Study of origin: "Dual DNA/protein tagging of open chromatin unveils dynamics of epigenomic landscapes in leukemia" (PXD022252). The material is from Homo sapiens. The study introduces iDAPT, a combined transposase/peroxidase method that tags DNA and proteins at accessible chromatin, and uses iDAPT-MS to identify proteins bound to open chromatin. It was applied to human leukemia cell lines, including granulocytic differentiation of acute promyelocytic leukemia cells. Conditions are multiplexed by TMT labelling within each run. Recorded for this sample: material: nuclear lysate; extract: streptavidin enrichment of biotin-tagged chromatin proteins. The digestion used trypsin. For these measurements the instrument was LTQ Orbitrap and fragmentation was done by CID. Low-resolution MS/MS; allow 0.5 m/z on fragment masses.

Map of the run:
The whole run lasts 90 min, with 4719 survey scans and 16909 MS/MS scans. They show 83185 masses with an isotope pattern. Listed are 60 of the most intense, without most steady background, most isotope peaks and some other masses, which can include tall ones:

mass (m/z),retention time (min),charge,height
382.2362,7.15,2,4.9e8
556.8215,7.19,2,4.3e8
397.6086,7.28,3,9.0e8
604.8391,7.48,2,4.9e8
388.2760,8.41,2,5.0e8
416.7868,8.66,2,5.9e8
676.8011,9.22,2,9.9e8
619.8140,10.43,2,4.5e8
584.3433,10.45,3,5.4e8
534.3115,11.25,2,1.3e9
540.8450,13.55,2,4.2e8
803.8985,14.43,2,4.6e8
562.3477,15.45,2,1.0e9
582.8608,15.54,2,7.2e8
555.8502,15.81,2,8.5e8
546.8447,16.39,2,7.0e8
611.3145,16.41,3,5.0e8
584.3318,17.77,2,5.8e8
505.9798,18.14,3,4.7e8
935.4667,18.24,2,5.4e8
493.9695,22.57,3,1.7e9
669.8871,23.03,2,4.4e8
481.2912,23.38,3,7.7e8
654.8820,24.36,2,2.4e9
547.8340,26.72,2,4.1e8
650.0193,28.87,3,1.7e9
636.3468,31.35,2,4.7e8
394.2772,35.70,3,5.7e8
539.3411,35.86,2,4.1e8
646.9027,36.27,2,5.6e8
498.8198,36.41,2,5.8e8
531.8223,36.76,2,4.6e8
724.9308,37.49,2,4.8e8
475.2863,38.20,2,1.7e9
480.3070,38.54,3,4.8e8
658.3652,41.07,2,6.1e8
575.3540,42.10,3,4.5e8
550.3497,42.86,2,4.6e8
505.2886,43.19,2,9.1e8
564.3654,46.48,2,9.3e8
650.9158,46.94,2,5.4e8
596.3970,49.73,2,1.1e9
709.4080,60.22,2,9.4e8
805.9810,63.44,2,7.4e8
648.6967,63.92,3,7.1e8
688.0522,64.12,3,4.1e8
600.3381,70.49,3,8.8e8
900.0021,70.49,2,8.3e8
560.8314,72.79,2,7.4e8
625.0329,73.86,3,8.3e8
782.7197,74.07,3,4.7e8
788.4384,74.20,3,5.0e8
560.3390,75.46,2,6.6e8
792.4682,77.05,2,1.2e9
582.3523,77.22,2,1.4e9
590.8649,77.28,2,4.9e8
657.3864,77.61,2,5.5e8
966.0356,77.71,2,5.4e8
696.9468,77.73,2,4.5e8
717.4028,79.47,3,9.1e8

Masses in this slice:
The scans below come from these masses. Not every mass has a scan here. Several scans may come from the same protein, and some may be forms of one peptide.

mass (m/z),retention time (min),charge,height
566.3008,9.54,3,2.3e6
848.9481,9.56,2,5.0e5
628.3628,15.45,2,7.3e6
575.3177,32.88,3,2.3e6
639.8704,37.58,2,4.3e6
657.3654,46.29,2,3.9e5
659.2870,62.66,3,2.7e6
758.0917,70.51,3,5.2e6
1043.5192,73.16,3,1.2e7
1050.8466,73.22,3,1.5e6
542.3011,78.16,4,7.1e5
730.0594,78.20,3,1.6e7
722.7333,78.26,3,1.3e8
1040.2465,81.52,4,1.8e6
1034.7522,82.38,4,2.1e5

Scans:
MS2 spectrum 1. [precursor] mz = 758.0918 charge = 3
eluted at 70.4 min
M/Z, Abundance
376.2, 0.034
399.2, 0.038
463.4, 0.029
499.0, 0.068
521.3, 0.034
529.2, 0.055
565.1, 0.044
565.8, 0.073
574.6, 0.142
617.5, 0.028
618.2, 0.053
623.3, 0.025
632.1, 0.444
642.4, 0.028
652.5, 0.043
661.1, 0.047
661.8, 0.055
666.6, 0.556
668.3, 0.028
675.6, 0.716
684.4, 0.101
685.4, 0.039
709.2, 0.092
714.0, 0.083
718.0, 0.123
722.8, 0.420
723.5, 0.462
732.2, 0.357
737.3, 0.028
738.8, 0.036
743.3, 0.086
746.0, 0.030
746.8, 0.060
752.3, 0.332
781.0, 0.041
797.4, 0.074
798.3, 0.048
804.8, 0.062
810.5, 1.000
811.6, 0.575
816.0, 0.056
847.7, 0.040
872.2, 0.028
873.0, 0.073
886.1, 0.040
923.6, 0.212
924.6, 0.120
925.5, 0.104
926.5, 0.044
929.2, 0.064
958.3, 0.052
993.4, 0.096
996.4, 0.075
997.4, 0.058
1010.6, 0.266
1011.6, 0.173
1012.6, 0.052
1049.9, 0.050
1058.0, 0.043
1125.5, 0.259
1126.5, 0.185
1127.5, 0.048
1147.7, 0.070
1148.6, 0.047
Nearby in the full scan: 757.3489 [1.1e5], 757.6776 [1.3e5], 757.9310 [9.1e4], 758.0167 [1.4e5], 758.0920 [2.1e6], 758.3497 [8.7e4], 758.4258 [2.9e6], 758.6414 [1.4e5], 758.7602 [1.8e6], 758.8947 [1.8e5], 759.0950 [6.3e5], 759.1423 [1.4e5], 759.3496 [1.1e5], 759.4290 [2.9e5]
Peak annotations: 521.3 = b(2), 574.6 = y(10)^2, 632.1 = b(8)^2, 642.4 = y(5), 675.6 = b(9)^2, 684.4 = b(3), 685.4 = b(3) 13C, 722.8 = b(10)-H2O^2, 732.2 = b(10)^2, 752.3 = prec-H2O^3, 797.4 = b(4), 798.3 = b(4) 13C, 810.5 = y(7), 811.6 = y(7) 13C, 816.0 = b(12)^2, 923.6 = y(8), 924.6 = y(8) 13C, 993.4 = b(15)^2, 996.4 = b(6), 997.4 = b(6) 13C, 1010.6 = y(9), 1011.6 = y(9) 13C, 1125.5 = b(7), 1126.5 = b(7) 13C, 1147.7 = y(10), 1148.6 = y(10) 13C
Possible sequences:
#1 [TMT6plex]-QYYLQAEHSLPALIQIR | 99%
Source protein: Programmed cell death protein 7 (PDCD7, Q8N8D1)

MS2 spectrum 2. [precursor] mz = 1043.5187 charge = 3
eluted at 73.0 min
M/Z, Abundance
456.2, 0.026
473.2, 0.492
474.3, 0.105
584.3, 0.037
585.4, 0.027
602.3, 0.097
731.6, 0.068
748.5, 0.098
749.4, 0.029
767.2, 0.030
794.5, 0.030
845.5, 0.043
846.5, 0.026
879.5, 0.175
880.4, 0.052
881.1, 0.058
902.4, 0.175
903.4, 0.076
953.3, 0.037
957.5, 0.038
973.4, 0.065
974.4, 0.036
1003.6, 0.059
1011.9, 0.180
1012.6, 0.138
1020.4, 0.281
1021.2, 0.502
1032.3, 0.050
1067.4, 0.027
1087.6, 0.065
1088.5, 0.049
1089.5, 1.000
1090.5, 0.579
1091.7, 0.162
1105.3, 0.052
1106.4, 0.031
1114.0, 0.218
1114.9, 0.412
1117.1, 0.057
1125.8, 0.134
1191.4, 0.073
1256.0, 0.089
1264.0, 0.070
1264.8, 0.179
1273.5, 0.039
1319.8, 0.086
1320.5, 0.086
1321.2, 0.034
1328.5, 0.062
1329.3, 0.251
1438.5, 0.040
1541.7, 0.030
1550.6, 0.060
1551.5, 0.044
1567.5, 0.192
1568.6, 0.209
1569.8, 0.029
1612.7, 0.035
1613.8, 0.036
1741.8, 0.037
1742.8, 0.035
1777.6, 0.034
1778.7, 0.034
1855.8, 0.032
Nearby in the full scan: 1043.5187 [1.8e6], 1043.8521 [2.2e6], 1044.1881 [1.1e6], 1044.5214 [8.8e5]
Peak annotations: 473.2 = y(2), 474.3 = y(2) 13C, 584.3 = y(3)-H2O, 602.3 = y(3), 748.5 = b(4), 749.4 = b(4) 13C, 794.5 = y(13)^2, 845.5 = y(5), 846.5 = y(5) 13C, 879.5 = b(5), 880.4 = b(5) 13C, 902.4 = y(6), 903.4 = y(6) 13C, 973.4 = y(7), 974.4 = y(7) 13C, 1011.9 = y(17)-NH3^2 or y(17)-H2O^2, 1012.6 = b(16)-H2O^2, 1020.4 = y(17)^2, 1087.6 = y(8), 1088.5 = y(8) 13C, 1089.5 = b(7), 1090.5 = b(7) 13C, 1114.0 = b(18)^2, 1125.8 = y(19)^2, 1273.5 = y(10), 1319.8 = b(22)-H2O^2, 1541.7 = b(11), 1612.7 = b(12), 1613.8 = b(12) 13C, 1741.8 = b(13), 1742.8 = b(13) 13C, 1855.8 = b(14)
Possible sequences:
#1 [TMT6plex]-LLEYMPLPPEEAENGENAGNEEPK[TMT6plex] | 99%
Source protein: Apoptosis inhibitor 5 (API5, Q9BZZ5)

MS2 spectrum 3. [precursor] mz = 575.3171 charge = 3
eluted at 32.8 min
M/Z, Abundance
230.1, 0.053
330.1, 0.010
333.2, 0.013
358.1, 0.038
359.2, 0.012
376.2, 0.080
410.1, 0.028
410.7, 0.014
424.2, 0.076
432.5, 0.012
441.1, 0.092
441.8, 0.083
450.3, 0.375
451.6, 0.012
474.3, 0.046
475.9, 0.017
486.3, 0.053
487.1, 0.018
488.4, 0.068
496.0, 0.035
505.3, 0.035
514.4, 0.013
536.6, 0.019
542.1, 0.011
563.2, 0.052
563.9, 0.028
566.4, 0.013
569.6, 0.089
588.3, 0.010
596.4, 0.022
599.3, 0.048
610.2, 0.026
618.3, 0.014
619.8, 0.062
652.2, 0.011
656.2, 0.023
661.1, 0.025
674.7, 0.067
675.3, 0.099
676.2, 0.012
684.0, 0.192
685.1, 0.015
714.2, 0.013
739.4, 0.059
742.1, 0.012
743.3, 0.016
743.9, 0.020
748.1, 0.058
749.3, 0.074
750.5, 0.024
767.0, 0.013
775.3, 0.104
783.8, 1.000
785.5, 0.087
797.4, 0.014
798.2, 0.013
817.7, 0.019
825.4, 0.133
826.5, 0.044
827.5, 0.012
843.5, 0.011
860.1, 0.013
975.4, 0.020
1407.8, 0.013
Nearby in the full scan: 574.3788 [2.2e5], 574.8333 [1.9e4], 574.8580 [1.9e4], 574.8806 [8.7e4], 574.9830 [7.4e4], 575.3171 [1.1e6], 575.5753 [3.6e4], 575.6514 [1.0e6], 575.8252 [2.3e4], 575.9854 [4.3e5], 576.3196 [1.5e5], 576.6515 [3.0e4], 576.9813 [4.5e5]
Peak annotations: -
Possible sequences: unidentified

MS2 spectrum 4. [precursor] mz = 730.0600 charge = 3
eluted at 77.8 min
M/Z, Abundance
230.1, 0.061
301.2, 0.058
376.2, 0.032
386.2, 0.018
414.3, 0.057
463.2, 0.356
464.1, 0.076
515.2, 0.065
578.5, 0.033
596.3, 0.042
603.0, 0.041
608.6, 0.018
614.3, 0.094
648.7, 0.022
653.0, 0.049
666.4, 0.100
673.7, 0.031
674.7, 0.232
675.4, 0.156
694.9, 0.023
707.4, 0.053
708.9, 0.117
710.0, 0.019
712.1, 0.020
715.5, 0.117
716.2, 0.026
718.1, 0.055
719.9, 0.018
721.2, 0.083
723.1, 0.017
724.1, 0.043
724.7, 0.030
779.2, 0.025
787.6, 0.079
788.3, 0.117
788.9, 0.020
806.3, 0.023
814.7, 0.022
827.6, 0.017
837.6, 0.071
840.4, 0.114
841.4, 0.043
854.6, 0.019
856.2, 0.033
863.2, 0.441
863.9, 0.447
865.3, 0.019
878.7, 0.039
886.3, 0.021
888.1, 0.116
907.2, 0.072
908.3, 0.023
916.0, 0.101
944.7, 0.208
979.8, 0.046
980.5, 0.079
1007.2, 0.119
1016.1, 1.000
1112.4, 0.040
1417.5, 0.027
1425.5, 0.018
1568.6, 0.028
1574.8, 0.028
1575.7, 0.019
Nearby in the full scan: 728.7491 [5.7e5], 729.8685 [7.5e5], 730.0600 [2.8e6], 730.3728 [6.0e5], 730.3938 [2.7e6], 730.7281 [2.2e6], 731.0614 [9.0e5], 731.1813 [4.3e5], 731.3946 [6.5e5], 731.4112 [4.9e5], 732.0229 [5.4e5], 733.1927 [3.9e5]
Peak annotations: -
Possible sequences: no confident match

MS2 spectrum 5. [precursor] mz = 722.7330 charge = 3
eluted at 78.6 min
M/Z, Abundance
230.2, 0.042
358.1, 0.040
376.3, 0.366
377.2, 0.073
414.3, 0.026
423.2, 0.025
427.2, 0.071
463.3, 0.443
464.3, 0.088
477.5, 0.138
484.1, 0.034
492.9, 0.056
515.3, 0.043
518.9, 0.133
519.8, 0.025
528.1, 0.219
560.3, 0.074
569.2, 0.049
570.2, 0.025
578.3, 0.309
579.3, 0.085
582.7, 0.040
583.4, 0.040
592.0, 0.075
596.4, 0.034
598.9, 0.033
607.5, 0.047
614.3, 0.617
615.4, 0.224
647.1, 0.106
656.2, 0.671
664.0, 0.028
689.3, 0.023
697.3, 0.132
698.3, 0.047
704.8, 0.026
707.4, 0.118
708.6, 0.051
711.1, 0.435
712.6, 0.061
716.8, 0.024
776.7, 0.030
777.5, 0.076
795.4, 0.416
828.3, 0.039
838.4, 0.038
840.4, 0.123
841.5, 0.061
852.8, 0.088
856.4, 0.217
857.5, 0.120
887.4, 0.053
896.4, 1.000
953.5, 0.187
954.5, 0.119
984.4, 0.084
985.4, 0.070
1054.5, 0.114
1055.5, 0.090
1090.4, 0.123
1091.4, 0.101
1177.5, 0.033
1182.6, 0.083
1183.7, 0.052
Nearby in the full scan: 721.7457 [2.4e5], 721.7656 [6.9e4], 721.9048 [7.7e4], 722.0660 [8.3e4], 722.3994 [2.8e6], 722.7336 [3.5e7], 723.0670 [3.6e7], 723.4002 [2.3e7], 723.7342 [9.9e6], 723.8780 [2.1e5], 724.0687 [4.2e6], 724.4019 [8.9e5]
Peak annotations: 376.3 = y(1), 377.2 = y(1) 13C, 414.3 = b(2), 463.3 = y(2), 464.3 = y(2) 13C, 477.5 = b(7)^2, 515.3 = b(3), 518.9 = b(8)-H2O^2, 528.1 = b(8)^2, 560.3 = y(3)-H2O, 578.3 = y(3), 579.3 = y(3) 13C, 592.0 = b(9)^2, 596.4 = b(4)-H2O, 614.3 = b(4), 615.4 = b(4) 13C, 647.1 = b(10)-H2O^2, 656.2 = b(10)^2, 664.0 = y(9)^2, 707.4 = y(4)-H2O, 708.6 = y(4)-H2O 13C, 795.4 = b(12)^2, 838.4 = y(5)-H2O, 840.4 = b(6), 841.5 = b(6) 13C, 852.8 = b(13)^2, 856.4 = y(5), 857.5 = y(5) 13C, 896.4 = b(14)^2, 953.5 = b(7), 954.5 = b(7) 13C, 984.4 = y(6), 1054.5 = b(8), 1055.5 = b(8) 13C, 1182.6 = b(9), 1183.7 = b(9) 13C
Possible sequences:
#1 [TMT6plex]-ALTVPELTQQMFDSK[TMT6plex] | 99%
Source protein: Tubulin beta-2A chain (TUBB2A, Q13885) (or a close relative)

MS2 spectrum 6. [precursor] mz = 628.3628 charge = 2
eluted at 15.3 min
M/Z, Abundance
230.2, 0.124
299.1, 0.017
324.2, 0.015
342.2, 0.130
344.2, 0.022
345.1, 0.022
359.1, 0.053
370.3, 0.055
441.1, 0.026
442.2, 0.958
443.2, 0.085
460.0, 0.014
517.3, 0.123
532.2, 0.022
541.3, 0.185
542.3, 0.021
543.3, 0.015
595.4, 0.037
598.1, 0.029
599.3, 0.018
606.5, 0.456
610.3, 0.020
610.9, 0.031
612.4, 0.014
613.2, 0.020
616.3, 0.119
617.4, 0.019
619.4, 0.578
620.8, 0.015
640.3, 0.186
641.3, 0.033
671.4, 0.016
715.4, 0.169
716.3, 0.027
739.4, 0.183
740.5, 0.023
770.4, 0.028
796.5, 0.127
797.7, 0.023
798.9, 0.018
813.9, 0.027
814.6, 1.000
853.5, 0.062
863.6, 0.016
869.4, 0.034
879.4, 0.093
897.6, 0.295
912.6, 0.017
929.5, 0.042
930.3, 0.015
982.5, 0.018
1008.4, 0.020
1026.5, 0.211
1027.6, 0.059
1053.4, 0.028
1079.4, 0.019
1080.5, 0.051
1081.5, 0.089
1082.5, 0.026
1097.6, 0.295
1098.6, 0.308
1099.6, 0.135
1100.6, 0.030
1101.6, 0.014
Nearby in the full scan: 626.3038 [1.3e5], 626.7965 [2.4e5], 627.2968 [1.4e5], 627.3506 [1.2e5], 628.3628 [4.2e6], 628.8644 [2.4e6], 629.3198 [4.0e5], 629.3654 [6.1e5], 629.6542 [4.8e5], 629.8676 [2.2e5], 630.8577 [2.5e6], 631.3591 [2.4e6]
Peak annotations: 342.2 = y(3)-NH3, 359.1 = y(3), 442.2 = b(2), 443.2 = b(2) 13C, 517.3 = y(5), 541.3 = b(3), 542.3 = b(3) 13C, 616.3 = y(6), 617.4 = y(6) 13C, 619.4 = prec-H2O^2, 640.3 = b(4), 641.3 = b(4) 13C, 715.4 = y(7), 716.3 = y(7) 13C, 739.4 = b(5), 740.5 = b(5) 13C, 796.5 = b(6), 814.6 = y(8), 869.4 = a(7), 879.4 = b(7)-H2O, 897.6 = b(7), 929.5 = y(9), 1081.5 = b(9), 1082.5 = b(9) 13C
Possible sequences:
#1 [TMT6plex]-PDVVVGTPSR | 99%
Source protein: Probable ATP-dependent RNA helicase DDX56 (DDX56, Q9NY93)

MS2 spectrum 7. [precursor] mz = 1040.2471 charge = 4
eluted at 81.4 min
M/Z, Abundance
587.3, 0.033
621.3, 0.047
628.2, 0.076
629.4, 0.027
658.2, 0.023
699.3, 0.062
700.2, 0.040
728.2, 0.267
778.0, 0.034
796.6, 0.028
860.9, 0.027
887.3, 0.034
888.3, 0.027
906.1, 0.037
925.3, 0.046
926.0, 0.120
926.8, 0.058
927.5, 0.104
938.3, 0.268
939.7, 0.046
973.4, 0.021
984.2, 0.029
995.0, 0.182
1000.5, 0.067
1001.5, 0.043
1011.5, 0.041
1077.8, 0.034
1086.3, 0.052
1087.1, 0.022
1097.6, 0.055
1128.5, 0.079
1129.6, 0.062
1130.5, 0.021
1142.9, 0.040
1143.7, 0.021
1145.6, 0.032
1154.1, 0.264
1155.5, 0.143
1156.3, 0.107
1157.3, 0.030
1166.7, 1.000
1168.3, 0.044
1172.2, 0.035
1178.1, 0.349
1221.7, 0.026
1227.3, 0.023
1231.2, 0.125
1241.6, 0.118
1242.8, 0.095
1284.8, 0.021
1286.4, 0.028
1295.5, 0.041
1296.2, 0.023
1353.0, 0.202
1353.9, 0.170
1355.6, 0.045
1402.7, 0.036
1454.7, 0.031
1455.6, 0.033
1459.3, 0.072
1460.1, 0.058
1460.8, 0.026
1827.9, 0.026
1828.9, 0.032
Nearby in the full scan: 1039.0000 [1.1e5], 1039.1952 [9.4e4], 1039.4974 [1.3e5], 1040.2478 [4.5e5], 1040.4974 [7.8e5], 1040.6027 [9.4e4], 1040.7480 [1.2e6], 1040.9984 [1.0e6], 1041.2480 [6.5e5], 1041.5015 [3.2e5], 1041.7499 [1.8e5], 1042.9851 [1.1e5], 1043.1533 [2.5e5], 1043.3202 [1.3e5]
Peak annotations: 587.3 = b(3), 628.2 = y(5), 629.4 = y(5) 13C, 658.2 = b(4), 699.3 = y(6), 887.3 = b(7), 938.3 = y(17)^2, 1000.5 = b(8), 1001.5 = b(8) 13C, 1128.5 = b(9), 1129.6 = b(9) 13C, 1241.6 = b(10), 1242.8 = b(10) 13C, 1353.0 = y(24)^2, 1355.6 = b(11), 1454.7 = b(12), 1455.6 = b(12) 13C, 1459.3 = y(26)^2, 1827.9 = b(15), 1828.9 = b(15) 13C
Possible sequences:
#1 [TMT6plex]-VEEADGGLQINVDEEPFVLPPAGEMEQDAQAPDLQR with a sodium ion in place of a proton (+21.982 Da) (unlocalised) | 40%
#2 something else | 60%
Source protein: 28S rRNA (cytosine(4447)-C(5))-methyltransferase (NOP2, P46087), if the peptide is right

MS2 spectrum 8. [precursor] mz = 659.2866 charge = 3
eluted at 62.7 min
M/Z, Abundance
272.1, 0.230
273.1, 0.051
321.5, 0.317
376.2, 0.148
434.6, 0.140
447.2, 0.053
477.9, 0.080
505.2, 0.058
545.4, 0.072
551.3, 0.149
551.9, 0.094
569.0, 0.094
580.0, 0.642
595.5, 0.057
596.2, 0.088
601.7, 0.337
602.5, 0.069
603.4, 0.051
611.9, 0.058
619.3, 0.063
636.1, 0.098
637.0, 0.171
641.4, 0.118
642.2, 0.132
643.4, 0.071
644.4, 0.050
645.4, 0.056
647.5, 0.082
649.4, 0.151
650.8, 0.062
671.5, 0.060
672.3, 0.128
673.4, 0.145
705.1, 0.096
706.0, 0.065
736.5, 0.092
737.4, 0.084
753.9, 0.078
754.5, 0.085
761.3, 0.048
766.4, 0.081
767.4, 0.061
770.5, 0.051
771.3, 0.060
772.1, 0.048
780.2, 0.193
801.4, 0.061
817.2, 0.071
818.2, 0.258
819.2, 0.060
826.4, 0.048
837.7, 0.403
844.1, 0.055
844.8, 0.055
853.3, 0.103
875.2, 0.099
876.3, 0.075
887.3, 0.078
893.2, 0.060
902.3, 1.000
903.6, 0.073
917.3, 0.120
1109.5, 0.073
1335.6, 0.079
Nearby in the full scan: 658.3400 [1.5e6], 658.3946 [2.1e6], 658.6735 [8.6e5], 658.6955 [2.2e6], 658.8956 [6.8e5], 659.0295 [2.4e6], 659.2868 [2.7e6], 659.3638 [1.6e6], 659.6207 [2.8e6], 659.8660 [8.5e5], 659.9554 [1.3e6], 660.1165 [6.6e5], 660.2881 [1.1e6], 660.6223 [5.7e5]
Peak annotations: 272.1 = y(2), 477.9 = y(8)^2, 505.2 = b(4), 551.3 = y(9)^2, 580.0 = y(10)^2, 601.7 = y(16)^3, 636.1 = y(11)^2 or b(11)-H2O^2, 672.3 = y(12)^2, 705.1 = b(6), 736.5 = y(13)^2, 780.2 = y(14)^2, 818.2 = b(7), 819.2 = b(7) 13C, 837.7 = y(15)^2, 853.3 = b(15)^2, 875.2 = b(8), 902.3 = y(16)^2
Possible sequences:
#1 [Acetyl]-MEDSEALGFEHMGLDPR | 99%
Source protein: Probable ATP-dependent RNA helicase DDX56 (DDX56, Q9NY93)

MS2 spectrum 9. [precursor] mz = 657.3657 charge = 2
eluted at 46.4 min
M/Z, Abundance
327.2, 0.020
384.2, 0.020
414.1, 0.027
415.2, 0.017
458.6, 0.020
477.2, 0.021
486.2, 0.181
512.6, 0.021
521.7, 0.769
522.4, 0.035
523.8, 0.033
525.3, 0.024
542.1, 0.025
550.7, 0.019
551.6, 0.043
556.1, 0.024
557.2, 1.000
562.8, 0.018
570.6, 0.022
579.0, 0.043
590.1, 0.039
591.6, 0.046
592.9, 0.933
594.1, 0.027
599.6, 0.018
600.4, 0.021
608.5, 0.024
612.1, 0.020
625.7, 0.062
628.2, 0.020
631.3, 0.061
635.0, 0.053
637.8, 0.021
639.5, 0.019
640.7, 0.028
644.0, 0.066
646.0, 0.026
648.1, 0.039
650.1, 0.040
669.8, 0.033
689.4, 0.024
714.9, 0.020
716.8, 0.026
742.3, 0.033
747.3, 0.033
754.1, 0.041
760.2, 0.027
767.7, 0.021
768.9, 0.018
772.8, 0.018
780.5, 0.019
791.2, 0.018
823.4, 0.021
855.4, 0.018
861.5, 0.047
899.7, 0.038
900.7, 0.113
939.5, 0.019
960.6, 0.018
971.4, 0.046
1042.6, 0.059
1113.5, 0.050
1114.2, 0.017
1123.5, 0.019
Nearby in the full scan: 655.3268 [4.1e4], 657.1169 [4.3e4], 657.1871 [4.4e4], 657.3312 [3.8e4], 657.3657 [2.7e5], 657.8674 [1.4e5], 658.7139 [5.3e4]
Peak annotations: -
Possible sequences: no confident match

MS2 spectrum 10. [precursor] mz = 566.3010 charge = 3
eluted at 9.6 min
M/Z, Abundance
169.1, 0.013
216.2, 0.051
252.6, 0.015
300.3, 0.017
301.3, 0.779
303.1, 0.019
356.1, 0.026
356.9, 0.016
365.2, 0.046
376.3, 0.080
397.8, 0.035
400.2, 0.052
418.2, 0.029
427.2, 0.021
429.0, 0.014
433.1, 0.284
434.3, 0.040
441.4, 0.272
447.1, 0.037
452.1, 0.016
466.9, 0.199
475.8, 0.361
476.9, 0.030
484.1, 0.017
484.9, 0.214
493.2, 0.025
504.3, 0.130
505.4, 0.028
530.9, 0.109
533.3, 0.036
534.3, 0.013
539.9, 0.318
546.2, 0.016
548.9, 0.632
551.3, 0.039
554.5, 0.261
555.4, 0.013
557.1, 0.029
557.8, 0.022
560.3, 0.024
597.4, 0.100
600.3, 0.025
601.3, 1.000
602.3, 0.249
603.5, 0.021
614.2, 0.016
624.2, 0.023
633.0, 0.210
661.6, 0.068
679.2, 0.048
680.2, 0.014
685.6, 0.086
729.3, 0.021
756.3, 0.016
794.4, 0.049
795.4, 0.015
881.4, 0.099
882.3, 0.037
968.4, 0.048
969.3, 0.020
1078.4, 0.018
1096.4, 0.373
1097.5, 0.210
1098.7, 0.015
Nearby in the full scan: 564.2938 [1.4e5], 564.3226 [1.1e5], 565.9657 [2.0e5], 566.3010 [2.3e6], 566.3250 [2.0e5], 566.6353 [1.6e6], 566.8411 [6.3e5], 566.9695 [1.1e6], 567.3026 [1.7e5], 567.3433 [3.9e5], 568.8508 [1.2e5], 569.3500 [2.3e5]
Peak annotations: 301.3 = y(4)^2, 365.2 = y(5)^2, 376.3 = y(1), 441.4 = b(6)^2, 475.8 = b(7)-H2O^2, 484.9 = b(7)^2, 504.3 = y(3), 505.4 = y(3) 13C, 533.3 = b(3)-H2O, 534.3 = b(3)-H2O 13C, 539.9 = b(8)-H2O^2, 548.9 = b(8)^2, 551.3 = b(3), 560.3 = prec-H2O^3, 597.4 = b(9)^2, 601.3 = y(4), 602.3 = y(4) 13C, 633.0 = b(10)^2, 679.2 = b(4), 680.2 = b(4) 13C, 729.3 = y(5), 794.4 = b(5), 795.4 = b(5) 13C, 881.4 = b(6), 882.3 = b(6) 13C, 968.4 = b(7), 969.3 = b(7) 13C, 1096.4 = b(8), 1097.5 = b(8) 13C
Possible sequences:
#1 [TMT6plex]-SSFQDSSQPAGK[TMT6plex] | 99%
Source protein: 28S rRNA (cytosine(4447)-C(5))-methyltransferase (NOP2, P46087)

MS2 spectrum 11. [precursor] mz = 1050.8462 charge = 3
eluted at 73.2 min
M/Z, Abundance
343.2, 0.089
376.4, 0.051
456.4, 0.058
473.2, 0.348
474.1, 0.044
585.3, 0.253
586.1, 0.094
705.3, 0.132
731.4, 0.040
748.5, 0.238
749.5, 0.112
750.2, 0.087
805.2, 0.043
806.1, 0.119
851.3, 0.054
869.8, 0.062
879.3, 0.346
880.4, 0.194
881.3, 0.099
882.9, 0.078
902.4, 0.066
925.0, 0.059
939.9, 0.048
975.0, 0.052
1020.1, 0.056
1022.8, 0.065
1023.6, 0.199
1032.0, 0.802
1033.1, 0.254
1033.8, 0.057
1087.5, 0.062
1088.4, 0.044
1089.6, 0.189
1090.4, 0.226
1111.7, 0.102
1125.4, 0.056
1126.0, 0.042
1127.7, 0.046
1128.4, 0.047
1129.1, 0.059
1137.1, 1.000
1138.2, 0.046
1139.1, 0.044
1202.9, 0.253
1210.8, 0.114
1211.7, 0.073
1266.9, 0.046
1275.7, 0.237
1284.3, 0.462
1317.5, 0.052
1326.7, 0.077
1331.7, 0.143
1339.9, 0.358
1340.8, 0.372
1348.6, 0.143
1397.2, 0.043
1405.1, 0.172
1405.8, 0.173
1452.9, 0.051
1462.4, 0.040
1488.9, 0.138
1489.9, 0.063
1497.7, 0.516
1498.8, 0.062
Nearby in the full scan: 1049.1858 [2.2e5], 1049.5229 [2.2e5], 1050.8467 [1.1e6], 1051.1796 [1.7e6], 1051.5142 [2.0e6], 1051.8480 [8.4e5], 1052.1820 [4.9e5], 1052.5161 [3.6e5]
Against scan 2, the neutral mass is about 21.98 Da heavier. Recurring here: scan 2's b(4), b(5), b(7), y(2), y(6) and y(8). Shifted by that mass, divided by the ion's charge: that scan's y(13)^2 to 805.2.
Peak annotations: 343.2 = b(1), 456.4 = b(2), 473.2 = y(2), 474.1 = y(2) 13C, 585.3 = b(3), 586.1 = b(3) 13C, 705.3 = y(11)^2, 731.4 = y(4), 748.5 = b(4), 749.5 = b(4) 13C, 805.2 = y(13)^2, 869.8 = y(14)^2, 879.3 = b(5), 880.4 = b(5) 13C, 902.4 = y(6), 1023.6 = b(16)-H2O^2, 1032.0 = y(17)^2, 1087.5 = y(8), 1088.4 = y(8) 13C, 1089.6 = b(7), 1210.8 = b(20)^2, 1339.9 = b(22)^2, 1405.1 = y(23)^2
Possible sequences:
#1 [TMT6plex]-LLEYMPLPPEEAENGENAGNEEPK[TMT6plex], carrying a sodium ion in place of a proton (+21.982 Da) at an undetermined site | 90%
Source protein: Apoptosis inhibitor 5 (API5, Q9BZZ5)

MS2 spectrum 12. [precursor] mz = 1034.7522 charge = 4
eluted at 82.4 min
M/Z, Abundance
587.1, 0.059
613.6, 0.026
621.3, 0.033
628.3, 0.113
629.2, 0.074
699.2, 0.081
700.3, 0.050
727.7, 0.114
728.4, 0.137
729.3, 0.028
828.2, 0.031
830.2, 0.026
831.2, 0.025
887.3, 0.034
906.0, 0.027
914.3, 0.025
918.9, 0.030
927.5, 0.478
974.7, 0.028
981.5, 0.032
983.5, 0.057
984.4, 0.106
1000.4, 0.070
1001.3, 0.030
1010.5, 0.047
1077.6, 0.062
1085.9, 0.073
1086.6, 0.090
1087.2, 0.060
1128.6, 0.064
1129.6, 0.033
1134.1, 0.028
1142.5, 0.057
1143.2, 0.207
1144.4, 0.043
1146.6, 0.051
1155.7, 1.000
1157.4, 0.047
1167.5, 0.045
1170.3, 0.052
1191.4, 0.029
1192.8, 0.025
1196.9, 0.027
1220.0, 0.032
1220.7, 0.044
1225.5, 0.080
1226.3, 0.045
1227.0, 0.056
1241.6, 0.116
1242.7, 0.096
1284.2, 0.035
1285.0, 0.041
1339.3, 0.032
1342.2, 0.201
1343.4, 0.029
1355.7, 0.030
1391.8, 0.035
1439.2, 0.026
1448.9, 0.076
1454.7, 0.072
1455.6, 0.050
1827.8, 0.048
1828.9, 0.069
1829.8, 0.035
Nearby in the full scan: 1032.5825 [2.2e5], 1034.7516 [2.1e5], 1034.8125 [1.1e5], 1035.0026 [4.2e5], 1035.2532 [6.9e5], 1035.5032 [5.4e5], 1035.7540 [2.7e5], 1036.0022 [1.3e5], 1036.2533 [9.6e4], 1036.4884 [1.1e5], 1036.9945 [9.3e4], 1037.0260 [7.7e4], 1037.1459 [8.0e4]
Peak annotations: 587.1 = b(3), 628.3 = y(5), 699.2 = y(6), 727.7 = b(12)^2, 887.3 = b(7), 1000.4 = b(8), 1001.3 = b(8) 13C, 1128.6 = b(9), 1129.6 = b(9) 13C, 1241.6 = b(10), 1242.7 = b(10) 13C, 1284.2 = y(23)^2, 1355.7 = b(11), 1454.7 = b(12), 1455.6 = b(12) 13C, 1827.8 = b(15)
Possible sequences:
#1 [TMT6plex]-VEEADGGLQINVDEEPFVLPPAGEMEQDAQAPDLQR | 90%
Source protein: 28S rRNA (cytosine(4447)-C(5))-methyltransferase (NOP2, P46087)

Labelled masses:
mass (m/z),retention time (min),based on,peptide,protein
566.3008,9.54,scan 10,[TMT6plex]-SSFQDSSQPAGK[TMT6plex],NOP2
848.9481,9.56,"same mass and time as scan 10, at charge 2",[TMT6plex]-SSFQDSSQPAGK[TMT6plex],NOP2
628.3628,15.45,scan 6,[TMT6plex]-PDVVVGTPSR,DDX56
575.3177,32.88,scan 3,unassigned,-
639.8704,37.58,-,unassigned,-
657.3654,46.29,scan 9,unassigned,-
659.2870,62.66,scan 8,[Acetyl]-MEDSEALGFEHMGLDPR,DDX56
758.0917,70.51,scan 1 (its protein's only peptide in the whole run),[TMT6plex]-QYYLQAEHSLPALIQIR,PDCD7 (rests on one peptide)
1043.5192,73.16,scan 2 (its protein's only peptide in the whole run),[TMT6plex]-LLEYMPLPPEEAENGENAGNEEPK[TMT6plex],API5 (rests on one peptide)
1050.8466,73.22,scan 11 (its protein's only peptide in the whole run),"[TMT6plex]-LLEYMPLPPEEAENGENAGNEEPK[TMT6plex], carrying a sodium ion in place of a proton (+21.982 Da) at an undetermined site",API5 (rests on one peptide)
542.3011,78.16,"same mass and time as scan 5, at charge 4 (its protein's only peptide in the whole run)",[TMT6plex]-ALTVPELTQQMFDSK[TMT6plex],TUBB2A (or a close relative) (rests on one peptide)
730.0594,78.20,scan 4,unassigned,-
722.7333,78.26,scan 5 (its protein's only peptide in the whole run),[TMT6plex]-ALTVPELTQQMFDSK[TMT6plex],TUBB2A (or a close relative) (rests on one peptide)
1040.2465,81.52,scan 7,"[TMT6plex]-VEEADGGLQINVDEEPFVLPPAGEMEQDAQAPDLQR, carrying a sodium ion in place of a proton (+21.982 Da) at an undetermined site (only a guess)","NOP2, if the peptide is right"
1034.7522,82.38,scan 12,[TMT6plex]-VEEADGGLQINVDEEPFVLPPAGEMEQDAQAPDLQR,NOP2

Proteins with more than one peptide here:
- Scans 6 and 8: 2 peptides of Probable ATP-dependent RNA helicase DDX56 (DDX56, Q9NY93). These scans cover residues 1-17 and 135-144 of its 547 residues.
- Scans 10 and 12: 2 peptides of 28S rRNA (cytosine(4447)-C(5))-methyltransferase (NOP2, P46087). These scans cover residues 203-238 and 674-685 of its 812 residues. Scan 7 may belong here too.